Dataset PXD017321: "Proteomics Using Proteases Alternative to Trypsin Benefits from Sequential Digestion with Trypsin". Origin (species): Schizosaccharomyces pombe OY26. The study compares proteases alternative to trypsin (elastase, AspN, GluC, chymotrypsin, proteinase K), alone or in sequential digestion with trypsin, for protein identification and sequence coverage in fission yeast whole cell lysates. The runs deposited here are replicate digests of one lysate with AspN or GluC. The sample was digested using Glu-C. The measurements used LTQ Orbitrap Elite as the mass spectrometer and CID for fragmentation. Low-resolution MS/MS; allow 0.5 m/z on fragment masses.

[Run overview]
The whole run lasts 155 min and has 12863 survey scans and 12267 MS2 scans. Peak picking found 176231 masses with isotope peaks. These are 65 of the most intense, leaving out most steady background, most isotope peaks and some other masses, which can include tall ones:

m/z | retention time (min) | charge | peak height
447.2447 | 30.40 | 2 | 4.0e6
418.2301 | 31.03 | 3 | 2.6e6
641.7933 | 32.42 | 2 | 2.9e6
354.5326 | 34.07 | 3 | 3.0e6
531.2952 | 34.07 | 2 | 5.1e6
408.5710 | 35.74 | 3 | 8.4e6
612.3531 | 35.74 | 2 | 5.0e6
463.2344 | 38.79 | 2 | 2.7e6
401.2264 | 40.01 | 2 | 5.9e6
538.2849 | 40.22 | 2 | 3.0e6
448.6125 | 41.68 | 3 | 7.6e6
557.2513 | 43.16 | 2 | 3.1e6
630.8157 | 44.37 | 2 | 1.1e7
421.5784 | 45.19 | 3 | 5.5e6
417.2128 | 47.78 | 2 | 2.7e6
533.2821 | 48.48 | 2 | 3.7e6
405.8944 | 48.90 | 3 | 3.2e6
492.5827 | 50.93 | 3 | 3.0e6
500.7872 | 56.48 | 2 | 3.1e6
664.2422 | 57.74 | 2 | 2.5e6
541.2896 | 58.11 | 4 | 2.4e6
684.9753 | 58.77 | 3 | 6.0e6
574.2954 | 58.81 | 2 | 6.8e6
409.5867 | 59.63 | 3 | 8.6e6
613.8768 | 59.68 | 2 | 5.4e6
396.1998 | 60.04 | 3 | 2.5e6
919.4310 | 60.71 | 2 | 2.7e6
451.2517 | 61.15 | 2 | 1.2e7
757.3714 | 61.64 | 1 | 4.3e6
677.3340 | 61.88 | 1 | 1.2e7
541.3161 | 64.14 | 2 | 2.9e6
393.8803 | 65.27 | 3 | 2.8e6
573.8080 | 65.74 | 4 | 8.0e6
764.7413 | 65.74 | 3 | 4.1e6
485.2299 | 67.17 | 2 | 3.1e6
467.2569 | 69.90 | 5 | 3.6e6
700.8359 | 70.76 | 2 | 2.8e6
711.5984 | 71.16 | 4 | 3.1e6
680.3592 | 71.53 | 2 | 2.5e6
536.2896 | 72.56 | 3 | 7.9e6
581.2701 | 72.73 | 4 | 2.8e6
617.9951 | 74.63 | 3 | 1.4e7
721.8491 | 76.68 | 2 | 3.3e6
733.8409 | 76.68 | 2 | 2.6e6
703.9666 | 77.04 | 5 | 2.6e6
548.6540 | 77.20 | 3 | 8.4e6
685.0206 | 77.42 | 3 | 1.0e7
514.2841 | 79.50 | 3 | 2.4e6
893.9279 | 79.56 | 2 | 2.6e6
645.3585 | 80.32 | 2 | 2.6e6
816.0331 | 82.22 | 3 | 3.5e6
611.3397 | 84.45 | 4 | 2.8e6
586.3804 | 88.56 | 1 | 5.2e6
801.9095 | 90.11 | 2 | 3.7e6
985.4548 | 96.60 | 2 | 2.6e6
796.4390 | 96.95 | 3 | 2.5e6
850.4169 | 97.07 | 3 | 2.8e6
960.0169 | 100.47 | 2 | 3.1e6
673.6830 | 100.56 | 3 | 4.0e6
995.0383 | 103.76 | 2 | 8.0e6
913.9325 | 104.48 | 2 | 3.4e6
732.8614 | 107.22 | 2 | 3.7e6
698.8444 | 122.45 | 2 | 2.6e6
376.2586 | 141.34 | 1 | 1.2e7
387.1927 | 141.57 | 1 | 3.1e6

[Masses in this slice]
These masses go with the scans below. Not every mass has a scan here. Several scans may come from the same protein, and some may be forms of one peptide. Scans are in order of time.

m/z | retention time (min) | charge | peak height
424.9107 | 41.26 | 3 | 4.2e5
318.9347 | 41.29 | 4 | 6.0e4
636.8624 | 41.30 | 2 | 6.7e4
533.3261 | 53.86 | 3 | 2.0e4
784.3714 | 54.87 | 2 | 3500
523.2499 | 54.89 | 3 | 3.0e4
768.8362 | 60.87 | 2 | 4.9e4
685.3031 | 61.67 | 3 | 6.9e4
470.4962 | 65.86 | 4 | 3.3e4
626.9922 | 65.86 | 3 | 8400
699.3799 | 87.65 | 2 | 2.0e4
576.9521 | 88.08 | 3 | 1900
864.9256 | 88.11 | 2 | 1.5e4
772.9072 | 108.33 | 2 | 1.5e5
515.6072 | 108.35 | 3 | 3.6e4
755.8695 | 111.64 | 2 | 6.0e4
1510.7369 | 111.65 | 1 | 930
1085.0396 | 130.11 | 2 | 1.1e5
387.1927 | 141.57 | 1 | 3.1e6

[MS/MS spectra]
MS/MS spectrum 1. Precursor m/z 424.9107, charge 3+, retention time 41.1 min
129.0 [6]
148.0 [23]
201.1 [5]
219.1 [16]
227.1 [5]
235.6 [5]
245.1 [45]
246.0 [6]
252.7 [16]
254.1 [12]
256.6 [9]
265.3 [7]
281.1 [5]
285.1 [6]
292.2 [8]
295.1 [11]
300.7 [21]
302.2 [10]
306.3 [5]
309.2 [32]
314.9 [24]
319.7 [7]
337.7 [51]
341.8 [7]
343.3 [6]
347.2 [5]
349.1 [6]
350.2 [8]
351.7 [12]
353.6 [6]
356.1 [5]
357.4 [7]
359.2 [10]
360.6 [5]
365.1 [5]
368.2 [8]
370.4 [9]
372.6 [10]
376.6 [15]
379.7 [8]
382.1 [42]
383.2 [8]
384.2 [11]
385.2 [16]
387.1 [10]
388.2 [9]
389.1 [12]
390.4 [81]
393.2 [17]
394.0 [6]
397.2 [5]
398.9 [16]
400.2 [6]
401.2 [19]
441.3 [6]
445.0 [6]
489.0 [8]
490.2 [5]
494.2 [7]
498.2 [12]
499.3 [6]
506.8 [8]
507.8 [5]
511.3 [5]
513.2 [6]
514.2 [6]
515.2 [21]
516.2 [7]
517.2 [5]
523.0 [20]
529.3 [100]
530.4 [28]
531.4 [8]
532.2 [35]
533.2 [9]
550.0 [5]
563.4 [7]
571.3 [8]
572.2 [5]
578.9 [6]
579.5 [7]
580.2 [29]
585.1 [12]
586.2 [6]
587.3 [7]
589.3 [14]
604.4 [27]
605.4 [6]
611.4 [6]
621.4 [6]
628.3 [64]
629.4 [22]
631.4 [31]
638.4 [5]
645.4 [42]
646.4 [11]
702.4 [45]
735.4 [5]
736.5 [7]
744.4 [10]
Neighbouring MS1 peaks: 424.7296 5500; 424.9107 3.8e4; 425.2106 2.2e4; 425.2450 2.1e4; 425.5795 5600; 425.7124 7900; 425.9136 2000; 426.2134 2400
Peaks accounted for:
529.3 → y4
628.3 → y5
245.1 → y2
645.4 → b5
532.2 → b4
530.4 → y4 M+1
148.0 → y1
629.4 → y5 M+1
515.2 → b4-NH3 or b8++
523.0 → y8++
401.2 → y3
385.2 → b3
646.4 → b5 M+1
744.4 → b6
533.2 → b4 M+1
227.1 → y2-H2O
511.3 → y4-H2O
Proposed peptide: NNRFLVKRPE (confidence 99%)
From: Large ribosomal subunit protein eL28 (rpl44, O14069)

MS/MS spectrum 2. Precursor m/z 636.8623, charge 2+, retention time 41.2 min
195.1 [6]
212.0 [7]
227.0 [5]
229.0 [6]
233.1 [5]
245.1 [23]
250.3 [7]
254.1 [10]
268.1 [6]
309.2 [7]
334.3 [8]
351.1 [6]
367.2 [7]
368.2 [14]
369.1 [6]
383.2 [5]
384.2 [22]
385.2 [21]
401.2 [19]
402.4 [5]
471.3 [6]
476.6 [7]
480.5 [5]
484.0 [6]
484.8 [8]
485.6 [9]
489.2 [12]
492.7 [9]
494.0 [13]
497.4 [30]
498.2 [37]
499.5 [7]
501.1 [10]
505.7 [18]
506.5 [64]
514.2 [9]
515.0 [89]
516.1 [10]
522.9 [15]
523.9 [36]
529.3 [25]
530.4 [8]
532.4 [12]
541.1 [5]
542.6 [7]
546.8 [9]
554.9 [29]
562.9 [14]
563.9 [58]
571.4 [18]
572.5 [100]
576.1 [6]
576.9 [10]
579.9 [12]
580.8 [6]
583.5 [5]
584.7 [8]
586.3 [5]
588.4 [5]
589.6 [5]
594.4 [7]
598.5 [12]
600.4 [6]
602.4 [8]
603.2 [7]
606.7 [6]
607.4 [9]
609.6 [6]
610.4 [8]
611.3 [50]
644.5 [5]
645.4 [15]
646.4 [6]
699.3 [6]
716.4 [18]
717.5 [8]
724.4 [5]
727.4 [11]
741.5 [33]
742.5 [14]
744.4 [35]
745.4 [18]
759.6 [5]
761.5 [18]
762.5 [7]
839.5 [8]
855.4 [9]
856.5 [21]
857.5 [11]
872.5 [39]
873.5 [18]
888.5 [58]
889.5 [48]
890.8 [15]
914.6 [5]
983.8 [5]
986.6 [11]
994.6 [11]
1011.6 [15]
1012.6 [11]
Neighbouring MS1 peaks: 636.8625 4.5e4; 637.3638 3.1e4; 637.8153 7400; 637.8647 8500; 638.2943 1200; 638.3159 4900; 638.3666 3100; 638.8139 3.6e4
The same neutral mass as scan 1, at another charge and at about the same time. Recurring here: scan 1's b3, b4, b5, b6, y2, y3, y4 and y8++.
Peaks accounted for:
515.0 → b8++
888.5 → y7
611.3 → y5-NH3
872.5 → b7
744.4 → b6
741.5 → y6
529.3 → y4
245.1 → y2
384.2 → y3-NH3
385.2 → b3
401.2 → y3
873.5 → b7 M+1
745.4 → b6 M+1
716.4 → a6
522.9 → y8++
1011.6 → b8-NH3
645.4 → b5
368.2 → b3-NH3
742.5 → y6 M+1
532.4 → b4
579.9 → y9++
1012.6 → b8-NH3 M+1
727.4 → b6-NH3
855.4 → b7-NH3
514.2 → b4-H2O
530.4 → y4 M+1
610.4 → y5-H2O
367.2 → b3-H2O
212.0 → b2-NH3
646.4 → b5 M+1
227.0 → y2-H2O
402.4 → y3 M+1
383.2 → y3-H2O
Proposed peptide: NNRFLVKRPE (confidence 99%)
From: Large ribosomal subunit protein eL28 (rpl44, O14069)

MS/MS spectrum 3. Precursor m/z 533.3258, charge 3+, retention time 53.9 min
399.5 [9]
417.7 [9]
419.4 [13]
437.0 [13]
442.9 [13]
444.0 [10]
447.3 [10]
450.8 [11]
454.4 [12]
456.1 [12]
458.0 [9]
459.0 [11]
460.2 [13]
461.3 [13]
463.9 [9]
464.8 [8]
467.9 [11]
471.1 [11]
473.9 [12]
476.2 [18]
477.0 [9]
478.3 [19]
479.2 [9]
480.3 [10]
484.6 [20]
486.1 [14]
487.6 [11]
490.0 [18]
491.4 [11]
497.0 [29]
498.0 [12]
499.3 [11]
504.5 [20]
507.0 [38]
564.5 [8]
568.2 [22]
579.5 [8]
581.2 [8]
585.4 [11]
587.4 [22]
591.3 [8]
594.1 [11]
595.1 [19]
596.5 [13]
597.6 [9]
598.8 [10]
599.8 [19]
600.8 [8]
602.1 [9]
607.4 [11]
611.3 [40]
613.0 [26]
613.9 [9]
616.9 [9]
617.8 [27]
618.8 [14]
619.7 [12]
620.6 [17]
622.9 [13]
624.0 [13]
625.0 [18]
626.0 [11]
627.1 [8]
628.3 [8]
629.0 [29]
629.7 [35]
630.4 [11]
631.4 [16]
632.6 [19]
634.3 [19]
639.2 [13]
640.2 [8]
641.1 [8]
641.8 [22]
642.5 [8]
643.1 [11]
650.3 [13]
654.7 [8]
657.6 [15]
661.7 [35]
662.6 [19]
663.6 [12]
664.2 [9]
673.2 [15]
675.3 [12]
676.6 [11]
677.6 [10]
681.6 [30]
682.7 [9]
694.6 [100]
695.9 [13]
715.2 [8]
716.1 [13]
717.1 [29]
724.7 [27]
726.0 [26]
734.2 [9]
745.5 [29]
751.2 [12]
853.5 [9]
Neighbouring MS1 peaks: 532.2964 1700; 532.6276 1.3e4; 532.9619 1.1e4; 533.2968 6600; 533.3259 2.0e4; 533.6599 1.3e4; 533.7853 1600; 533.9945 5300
Peaks accounted for: nothing assigned
Proposed peptide: unassigned

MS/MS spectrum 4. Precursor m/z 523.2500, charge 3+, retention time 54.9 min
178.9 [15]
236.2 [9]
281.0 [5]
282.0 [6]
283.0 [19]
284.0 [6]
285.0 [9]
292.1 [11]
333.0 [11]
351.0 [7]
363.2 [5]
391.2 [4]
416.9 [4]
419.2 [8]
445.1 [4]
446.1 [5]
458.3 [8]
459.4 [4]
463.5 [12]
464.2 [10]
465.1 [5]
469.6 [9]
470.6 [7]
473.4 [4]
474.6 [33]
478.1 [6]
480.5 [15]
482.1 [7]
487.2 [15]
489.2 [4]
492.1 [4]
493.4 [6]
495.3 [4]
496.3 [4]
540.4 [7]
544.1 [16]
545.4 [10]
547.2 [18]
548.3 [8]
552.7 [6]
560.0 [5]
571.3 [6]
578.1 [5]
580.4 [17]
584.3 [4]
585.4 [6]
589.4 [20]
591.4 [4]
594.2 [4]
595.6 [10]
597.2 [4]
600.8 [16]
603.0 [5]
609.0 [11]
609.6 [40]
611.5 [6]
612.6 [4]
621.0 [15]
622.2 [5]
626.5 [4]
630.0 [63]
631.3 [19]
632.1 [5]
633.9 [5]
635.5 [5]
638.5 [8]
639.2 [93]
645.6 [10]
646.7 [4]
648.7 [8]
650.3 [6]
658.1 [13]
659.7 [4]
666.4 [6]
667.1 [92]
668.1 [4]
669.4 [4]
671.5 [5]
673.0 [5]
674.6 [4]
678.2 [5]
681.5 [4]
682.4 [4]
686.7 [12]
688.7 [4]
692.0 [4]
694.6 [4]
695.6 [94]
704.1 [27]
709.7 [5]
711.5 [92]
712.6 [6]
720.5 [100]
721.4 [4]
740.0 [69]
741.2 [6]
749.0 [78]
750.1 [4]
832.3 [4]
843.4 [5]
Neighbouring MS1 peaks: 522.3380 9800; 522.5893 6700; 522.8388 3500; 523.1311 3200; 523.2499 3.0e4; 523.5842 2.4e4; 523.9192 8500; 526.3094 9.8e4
Peaks accounted for:
720.5 → y12++
695.6 → b13++
639.2 → y11++
667.1 → b12++
749.0 → y13++
609.6 → b11++
589.4 → y10++
547.2 → b5
580.4 → y10-H2O++
544.1 → b10++
178.9 → y1
487.2 → b9++
658.1 → b12-H2O++
333.0 → y3-H2O
292.1 → b3
464.2 → y4-H2O or b13+++
236.2 → y2
548.3 → b5 M+1
482.1 → y4
351.0 → y3
391.2 → b4
Proposed peptide: AGYVRPKNSLMDGC[Carbamidomethyl] (confidence 99%)
From: Uncharacterized beta-glucan synthesis-associated protein C17G6.11c (SPAC17G6.11c, O13789)

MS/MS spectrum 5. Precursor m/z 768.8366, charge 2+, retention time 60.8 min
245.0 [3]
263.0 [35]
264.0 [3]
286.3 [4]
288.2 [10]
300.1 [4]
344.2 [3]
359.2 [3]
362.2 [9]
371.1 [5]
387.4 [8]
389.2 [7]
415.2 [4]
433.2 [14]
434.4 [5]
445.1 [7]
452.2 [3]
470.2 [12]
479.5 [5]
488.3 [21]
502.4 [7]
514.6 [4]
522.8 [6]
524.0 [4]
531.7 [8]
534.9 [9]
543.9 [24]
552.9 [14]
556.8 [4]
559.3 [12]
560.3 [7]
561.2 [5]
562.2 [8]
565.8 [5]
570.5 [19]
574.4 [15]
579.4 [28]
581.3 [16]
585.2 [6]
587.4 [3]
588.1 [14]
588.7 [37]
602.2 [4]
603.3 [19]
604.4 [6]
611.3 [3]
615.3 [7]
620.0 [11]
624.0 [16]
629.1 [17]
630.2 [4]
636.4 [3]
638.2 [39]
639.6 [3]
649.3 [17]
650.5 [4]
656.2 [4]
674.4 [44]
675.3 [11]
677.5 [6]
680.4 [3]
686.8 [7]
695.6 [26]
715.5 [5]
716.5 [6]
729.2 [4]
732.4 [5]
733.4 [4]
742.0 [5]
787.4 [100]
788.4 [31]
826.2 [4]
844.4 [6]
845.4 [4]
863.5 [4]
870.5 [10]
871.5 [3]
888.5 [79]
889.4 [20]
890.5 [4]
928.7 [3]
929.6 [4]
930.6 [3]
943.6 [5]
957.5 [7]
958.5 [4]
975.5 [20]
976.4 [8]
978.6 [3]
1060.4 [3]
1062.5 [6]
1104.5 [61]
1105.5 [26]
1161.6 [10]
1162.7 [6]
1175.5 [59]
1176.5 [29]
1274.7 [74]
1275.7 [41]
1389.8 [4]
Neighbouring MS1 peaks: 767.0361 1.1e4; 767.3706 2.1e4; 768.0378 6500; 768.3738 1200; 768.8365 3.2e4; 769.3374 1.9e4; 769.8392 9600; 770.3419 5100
Peaks accounted for:
787.4 → b7
888.5 → b8
1274.7 → b12
1104.5 → b10
1175.5 → b11
674.4 → b6
1275.7 → b12 M+1
638.2 → b12++
263.0 → y2
788.4 → b7 M+1
695.6 → b13++
1105.5 → b10 M+1
488.3 → b9++
889.4 → b8 M+1
975.5 → b9
649.3 → y6
433.2 → y4
552.9 → b10++
559.3 → b5
675.3 → b6 M+1
870.5 → b8-H2O
362.2 → y3
976.4 → b9 M+1
562.2 → y5
957.5 → b9-H2O
732.4 → y7-H2O
650.5 → y6 M+1
1389.8 → b13
415.2 → y4-H2O
863.5 → y8
344.2 → y3-H2O
Proposed peptide: ARDSEDITSEAVDE (confidence 99%)
From: Actin-depolymerizing factor gmf1 (gmf1, O13808)

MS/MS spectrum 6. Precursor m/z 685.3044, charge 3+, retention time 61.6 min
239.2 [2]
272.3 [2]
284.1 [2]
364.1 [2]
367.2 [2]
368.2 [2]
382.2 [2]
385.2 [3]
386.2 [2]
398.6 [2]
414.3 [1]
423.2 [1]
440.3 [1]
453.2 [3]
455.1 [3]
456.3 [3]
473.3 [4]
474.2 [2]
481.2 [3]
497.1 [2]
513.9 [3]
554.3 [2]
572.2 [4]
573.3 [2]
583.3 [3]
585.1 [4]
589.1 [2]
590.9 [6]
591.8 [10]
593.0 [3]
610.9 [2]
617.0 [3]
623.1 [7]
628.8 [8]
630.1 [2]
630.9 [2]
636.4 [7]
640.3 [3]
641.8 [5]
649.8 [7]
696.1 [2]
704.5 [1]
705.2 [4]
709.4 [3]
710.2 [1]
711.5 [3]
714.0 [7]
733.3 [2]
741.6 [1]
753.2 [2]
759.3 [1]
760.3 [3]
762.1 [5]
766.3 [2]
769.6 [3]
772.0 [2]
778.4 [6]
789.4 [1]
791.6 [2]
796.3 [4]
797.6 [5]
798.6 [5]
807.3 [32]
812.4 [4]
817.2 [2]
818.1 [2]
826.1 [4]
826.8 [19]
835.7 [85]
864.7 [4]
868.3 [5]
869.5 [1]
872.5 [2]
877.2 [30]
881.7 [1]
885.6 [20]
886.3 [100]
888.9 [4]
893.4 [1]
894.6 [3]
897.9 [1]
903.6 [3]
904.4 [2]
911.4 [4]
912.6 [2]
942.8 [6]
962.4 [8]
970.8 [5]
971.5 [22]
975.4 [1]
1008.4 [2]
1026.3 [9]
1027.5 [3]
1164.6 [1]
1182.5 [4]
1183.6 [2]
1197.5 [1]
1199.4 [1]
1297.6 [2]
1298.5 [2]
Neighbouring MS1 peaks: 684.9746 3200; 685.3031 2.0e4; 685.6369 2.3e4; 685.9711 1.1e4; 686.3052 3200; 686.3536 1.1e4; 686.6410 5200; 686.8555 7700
Peaks accounted for: nothing assigned
Proposed peptide: not identified

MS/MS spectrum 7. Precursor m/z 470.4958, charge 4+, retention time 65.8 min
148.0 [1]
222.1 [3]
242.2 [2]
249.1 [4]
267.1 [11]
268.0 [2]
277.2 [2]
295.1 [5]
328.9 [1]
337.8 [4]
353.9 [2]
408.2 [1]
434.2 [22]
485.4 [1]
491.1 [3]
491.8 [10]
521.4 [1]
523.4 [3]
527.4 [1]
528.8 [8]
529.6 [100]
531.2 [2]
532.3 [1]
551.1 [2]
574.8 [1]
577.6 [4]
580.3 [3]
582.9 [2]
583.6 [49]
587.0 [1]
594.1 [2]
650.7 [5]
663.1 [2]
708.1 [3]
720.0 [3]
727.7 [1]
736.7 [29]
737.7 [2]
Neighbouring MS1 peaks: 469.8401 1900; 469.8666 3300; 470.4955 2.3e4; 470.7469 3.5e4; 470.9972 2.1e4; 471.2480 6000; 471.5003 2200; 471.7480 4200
Peaks accounted for:
583.6 → y15+++
736.7 → y13++
434.2 → y11+++
267.1 → a2
295.1 → b2
650.7 → y11++
337.8 → y5++
708.1 → y12++
580.3 → b5
Proposed peptide: MYIGDLKPGTEERLKE (confidence 99%)
From: Probable cytochrome b5 1 (SPBC29A10.16c, O94391)

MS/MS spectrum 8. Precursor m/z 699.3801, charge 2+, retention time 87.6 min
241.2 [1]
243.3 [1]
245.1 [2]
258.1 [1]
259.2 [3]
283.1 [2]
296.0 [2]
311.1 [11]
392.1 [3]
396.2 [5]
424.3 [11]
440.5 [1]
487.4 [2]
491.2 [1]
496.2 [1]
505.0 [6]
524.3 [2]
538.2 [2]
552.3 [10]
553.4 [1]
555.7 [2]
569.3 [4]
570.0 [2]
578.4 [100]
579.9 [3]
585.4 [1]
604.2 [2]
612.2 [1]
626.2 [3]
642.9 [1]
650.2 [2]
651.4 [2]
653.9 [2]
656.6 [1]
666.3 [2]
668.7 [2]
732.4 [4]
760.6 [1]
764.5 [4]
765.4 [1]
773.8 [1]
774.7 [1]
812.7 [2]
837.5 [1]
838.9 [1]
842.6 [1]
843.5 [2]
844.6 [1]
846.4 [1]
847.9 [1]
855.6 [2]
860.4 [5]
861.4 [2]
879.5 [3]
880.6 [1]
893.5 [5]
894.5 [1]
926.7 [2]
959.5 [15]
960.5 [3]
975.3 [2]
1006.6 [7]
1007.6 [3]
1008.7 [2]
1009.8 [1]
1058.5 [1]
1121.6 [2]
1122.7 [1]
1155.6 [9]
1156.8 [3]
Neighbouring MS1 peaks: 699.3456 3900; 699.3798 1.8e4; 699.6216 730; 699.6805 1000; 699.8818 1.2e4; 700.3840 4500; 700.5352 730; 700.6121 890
Peaks accounted for:
578.4 → y10++
959.5 → y8
552.3 → b10-H2O++
1155.6 → y10
1006.6 → b9
860.4 → y7
893.5 → b8
732.4 → y6
569.3 → y10-H2O++
392.1 → y3
259.2 → y2-H2O
960.5 → y8 M+1
1007.6 → b9 M+1
1121.6 → b10
861.4 → y7 M+1
894.5 → b8 M+1
1122.7 → b10 M+1
Proposed peptide: LEPVVQKVLDEE (confidence 99%)
From: ATP-dependent RNA helicase drs1 (drs1, Q09903)

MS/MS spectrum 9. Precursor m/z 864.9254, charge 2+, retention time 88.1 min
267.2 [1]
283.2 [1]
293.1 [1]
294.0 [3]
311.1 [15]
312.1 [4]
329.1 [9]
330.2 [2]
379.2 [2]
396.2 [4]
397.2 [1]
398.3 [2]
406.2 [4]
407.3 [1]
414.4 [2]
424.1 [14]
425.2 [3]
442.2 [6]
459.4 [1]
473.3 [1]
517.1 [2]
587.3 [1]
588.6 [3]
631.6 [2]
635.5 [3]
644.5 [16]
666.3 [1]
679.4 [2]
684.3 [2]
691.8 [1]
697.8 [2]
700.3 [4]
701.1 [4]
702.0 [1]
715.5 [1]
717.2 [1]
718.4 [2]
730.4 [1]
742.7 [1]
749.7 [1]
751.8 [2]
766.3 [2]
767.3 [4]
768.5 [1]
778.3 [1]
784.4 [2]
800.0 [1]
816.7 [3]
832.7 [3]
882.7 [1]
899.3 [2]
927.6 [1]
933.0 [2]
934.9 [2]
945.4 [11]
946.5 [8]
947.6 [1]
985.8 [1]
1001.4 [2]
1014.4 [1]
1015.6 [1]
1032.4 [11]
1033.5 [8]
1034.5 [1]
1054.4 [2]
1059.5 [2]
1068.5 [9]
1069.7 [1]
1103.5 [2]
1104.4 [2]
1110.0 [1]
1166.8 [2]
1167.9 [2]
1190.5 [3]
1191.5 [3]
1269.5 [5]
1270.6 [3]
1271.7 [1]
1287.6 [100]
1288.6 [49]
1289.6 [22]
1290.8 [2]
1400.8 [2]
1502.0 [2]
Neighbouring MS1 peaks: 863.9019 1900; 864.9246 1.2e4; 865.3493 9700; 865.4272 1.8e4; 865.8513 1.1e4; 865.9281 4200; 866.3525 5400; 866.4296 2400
Peaks accounted for:
1287.6 → y12
1288.6 → y12 M+1
644.5 → y12++
311.1 → b3-H2O
424.1 → b4-H2O
945.4 → y8
1032.4 → y9
329.1 → b3
946.5 → y8 M+1
1033.5 → y9 M+1
442.2 → b4
1269.5 → y12-H2O
767.3 → b8-NH3
1270.6 → y12-H2O M+1
1190.5 → y11
684.3 → y6-NH3
414.4 → a4
784.4 → b8
766.3 → b8-H2O
768.5 → b8-NH3 M+1
Proposed peptide: LNTIPSASPFIDHTSE (confidence 99%)
From: Uncharacterized protein C607.07c (SPAC607.07c, Q9US11)

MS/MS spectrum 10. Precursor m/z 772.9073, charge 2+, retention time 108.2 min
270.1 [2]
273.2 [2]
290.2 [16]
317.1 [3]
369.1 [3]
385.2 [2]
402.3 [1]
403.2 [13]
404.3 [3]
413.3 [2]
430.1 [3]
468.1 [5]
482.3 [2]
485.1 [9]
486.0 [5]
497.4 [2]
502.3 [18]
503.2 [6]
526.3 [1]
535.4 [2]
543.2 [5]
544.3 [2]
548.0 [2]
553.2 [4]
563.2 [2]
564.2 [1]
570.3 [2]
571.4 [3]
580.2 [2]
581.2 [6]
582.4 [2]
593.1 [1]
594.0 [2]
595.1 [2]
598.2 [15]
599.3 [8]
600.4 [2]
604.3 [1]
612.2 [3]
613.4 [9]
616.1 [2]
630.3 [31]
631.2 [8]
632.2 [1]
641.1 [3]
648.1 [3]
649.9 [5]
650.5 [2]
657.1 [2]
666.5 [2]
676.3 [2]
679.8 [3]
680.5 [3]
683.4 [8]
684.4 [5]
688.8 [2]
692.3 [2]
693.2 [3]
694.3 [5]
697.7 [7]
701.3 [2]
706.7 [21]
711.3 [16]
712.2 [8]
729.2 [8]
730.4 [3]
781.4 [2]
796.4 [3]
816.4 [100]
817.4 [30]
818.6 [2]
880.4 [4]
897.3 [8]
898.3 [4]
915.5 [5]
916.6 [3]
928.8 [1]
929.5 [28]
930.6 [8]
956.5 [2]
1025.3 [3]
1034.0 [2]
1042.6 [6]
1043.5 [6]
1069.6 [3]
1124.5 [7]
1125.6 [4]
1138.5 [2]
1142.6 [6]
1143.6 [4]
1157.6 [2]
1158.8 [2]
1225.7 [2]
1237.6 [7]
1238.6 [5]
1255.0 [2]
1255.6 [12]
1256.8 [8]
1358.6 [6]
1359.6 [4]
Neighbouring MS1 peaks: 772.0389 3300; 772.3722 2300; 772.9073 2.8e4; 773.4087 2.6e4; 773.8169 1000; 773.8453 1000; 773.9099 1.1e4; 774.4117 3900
Peaks accounted for:
816.4 → y6
630.3 → y5
817.4 → y6 M+1
929.5 → y7
502.3 → y4
290.2 → y2
711.3 → b7-H2O
598.2 → b6-H2O
403.2 → y3
1255.6 → b11
613.4 → y5-NH3
485.1 → b5-H2O
930.6 → y7 M+1
897.3 → b8-H2O
631.2 → y5 M+1
712.2 → b7-H2O M+1
1256.8 → b11 M+1
1237.6 → b11-H2O
1124.5 → b10-H2O
1142.6 → b10
1358.6 → y11
1043.5 → b9
1042.6 → y8
915.5 → b8
1359.6 → y11 M+1
898.3 → b8-H2O M+1
1143.6 → b10 M+1
612.2 → y5-H2O
916.6 → b8 M+1
404.3 → y3 M+1
679.8 → y11++
701.3 → a7
1157.6 → y9
1158.8 → y9 M+1
Proposed peptide: SVSNDLIWQVIRD (confidence 99%)
From: Large ribosomal subunit protein eL28 (rpl44, O14069)

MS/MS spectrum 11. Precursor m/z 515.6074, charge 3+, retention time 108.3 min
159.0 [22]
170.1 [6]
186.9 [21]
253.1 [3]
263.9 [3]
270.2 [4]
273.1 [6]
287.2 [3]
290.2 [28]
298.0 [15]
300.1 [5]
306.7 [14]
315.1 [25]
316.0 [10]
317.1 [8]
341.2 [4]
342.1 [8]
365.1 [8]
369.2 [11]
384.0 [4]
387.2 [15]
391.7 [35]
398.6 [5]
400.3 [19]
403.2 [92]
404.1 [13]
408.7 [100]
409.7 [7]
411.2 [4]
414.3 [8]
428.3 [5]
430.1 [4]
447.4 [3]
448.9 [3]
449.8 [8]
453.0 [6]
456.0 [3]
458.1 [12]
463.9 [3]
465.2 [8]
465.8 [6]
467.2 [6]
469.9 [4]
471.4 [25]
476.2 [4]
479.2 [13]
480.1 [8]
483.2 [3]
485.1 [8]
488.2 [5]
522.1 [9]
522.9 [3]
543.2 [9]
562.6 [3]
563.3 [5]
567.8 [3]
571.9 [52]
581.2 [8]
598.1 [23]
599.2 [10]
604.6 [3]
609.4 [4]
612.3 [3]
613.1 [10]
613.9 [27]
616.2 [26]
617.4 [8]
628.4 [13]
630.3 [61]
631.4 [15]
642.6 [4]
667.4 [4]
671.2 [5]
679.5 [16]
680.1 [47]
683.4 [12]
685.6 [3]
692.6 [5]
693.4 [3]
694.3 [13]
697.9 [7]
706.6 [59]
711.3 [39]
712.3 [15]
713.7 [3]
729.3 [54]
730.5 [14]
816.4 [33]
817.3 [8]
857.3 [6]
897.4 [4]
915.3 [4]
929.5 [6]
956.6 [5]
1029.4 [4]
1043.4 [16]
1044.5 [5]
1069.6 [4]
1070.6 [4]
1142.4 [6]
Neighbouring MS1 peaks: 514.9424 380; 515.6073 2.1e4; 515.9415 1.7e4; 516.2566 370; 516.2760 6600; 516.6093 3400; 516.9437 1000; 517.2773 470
The same neutral mass as scan 10, in a different charge state and at about the same time. The peaks in common include scan 10's b9, b10, y2, y3, y5, y6, y7 and y11++.
Peaks accounted for:
408.7 → y6++
403.2 → y3
630.3 → y5
706.6 → b12++
729.3 → b7 or y12++
571.9 → b10++
680.1 → y11++
711.3 → b7-H2O
816.4 → y6
290.2 → y2
616.2 → b6
159.0 → imm(W)
186.9 → b2
1043.4 → b9
631.4 → y5 M+1
712.3 → b7-H2O M+1
404.1 → y3 M+1
628.4 → b11++
458.1 → b8++
522.1 → b9++ or y8++
617.4 → b6 M+1
485.1 → b5-H2O or y4-NH3
465.2 → y7++
817.3 → y6 M+1
365.1 → b7++
273.1 → y2-NH3
929.5 → y7
1142.4 → b10
1044.5 → b9 M+1
897.4 → b8-H2O
612.3 → y5-H2O
Proposed peptide: SVSNDLIWQVIRD (confidence 99%)
From: Large ribosomal subunit protein eL28 (rpl44, O14069)

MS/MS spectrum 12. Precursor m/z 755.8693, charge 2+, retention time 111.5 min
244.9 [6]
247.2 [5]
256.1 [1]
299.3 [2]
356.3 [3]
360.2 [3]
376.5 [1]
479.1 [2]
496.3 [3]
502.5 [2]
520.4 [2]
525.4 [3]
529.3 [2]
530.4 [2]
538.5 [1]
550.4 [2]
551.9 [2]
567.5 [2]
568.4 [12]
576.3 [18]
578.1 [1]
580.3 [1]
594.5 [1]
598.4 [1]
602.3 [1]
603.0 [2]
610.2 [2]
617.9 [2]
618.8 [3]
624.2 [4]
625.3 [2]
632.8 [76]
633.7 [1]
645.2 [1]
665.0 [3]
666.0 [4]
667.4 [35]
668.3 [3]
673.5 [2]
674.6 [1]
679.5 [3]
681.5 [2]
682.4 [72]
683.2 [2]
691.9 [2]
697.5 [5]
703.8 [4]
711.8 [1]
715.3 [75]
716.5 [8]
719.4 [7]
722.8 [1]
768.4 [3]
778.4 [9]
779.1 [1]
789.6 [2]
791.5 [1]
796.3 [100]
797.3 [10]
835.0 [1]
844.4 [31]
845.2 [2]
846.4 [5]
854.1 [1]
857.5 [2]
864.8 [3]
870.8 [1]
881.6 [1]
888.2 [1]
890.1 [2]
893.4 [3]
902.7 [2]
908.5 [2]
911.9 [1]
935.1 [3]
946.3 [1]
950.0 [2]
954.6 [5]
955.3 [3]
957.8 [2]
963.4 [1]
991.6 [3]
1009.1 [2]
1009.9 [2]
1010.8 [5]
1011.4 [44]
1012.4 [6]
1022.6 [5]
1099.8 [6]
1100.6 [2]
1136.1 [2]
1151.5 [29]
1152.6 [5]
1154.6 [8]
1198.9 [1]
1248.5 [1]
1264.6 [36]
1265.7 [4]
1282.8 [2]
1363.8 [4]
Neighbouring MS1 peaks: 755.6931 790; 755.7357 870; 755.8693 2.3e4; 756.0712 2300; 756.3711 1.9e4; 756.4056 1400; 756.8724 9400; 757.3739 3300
Peaks accounted for:
796.3 → b6
632.8 → b10++ or y10-H2O++
715.3 → y6
682.4 → b11++ or y11-H2O++
1264.6 → b10
667.4 → b5
844.4 → y7
1151.5 → b9
576.3 → b9++
797.3 → b6 M+1
778.4 → b6-H2O
716.5 → y6 M+1
1154.6 → y9
247.2 → y2
697.5 → y6-H2O
1022.6 → b8
1152.6 → b9 M+1
668.3 → b5 M+1
991.6 → y8
768.4 → a6
893.4 → b7
360.2 → y3
520.4 → b4
845.2 → y7 M+1
Proposed peptide: [Acetyl]-SVKYFEPEEIVE (confidence 99%)
From: Probable cytochrome b5 1 (SPBC29A10.16c, O94391)

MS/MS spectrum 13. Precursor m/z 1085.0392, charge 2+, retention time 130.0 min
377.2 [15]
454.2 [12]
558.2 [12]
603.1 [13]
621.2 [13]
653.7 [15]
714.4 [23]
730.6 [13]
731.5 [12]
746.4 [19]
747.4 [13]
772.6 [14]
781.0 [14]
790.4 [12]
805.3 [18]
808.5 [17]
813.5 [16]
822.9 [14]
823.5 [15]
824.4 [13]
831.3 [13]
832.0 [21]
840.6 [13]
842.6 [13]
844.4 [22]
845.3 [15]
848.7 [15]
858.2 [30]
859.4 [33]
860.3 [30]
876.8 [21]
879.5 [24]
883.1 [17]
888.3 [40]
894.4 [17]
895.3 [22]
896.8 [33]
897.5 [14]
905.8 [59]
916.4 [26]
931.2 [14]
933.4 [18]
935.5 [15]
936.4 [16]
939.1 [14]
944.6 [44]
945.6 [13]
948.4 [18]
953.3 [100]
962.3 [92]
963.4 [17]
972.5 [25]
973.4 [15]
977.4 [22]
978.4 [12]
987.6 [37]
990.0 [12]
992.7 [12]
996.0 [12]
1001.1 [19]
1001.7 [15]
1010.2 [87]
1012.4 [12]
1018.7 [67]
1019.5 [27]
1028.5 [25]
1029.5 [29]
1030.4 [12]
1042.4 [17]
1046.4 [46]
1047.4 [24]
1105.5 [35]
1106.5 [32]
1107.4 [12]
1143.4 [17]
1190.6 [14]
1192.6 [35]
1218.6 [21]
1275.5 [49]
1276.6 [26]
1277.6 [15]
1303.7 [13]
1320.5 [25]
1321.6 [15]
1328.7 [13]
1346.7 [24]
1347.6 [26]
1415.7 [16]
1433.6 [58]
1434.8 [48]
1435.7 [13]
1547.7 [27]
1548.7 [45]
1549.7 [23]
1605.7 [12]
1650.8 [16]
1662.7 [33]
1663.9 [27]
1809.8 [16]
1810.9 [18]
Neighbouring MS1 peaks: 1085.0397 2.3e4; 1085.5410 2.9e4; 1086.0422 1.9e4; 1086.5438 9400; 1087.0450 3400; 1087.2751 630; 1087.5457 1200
Peaks accounted for: nothing assigned
Proposed peptide: no peptide assigned

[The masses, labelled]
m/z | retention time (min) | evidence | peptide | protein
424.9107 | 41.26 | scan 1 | NNRFLVKRPE | rpl44
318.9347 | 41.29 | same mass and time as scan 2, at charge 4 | NNRFLVKRPE | rpl44
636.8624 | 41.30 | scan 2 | NNRFLVKRPE | rpl44
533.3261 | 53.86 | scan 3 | unknown | -
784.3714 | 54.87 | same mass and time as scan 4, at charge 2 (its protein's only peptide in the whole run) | AGYVRPKNSLMDGC[Carbamidomethyl] | SPAC17G6.11c (rests on one peptide)
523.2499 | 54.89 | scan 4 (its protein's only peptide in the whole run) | AGYVRPKNSLMDGC[Carbamidomethyl] | SPAC17G6.11c (rests on one peptide)
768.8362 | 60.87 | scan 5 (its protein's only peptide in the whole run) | ARDSEDITSEAVDE | gmf1 (rests on one peptide)
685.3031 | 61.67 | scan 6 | unknown | -
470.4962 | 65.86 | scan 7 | MYIGDLKPGTEERLKE | SPBC29A10.16c
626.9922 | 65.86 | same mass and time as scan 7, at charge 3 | MYIGDLKPGTEERLKE | SPBC29A10.16c
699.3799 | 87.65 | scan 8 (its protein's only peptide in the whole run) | LEPVVQKVLDEE | drs1 (rests on one peptide)
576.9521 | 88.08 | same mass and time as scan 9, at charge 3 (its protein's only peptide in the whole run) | LNTIPSASPFIDHTSE | SPAC607.07c (rests on one peptide)
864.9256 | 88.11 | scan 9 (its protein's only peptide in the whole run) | LNTIPSASPFIDHTSE | SPAC607.07c (rests on one peptide)
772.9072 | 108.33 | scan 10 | SVSNDLIWQVIRD | rpl44
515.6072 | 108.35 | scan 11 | SVSNDLIWQVIRD | rpl44
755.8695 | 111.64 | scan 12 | [Acetyl]-SVKYFEPEEIVE | SPBC29A10.16c
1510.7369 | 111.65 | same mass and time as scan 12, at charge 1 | [Acetyl]-SVKYFEPEEIVE | SPBC29A10.16c
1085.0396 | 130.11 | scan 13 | unknown | -
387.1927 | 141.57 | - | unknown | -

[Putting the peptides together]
- Scans 1, 2, 10 and 11: 2 peptides of Large ribosomal subunit protein eL28 (rpl44, O14069). These scans cover residues 2-24 of its 134 residues.
- Scans 7 and 12: 2 peptides of Probable cytochrome b5 1 (SPBC29A10.16c, O94391). These scans cover residues 2-13 and 73-88 of its 124 residues.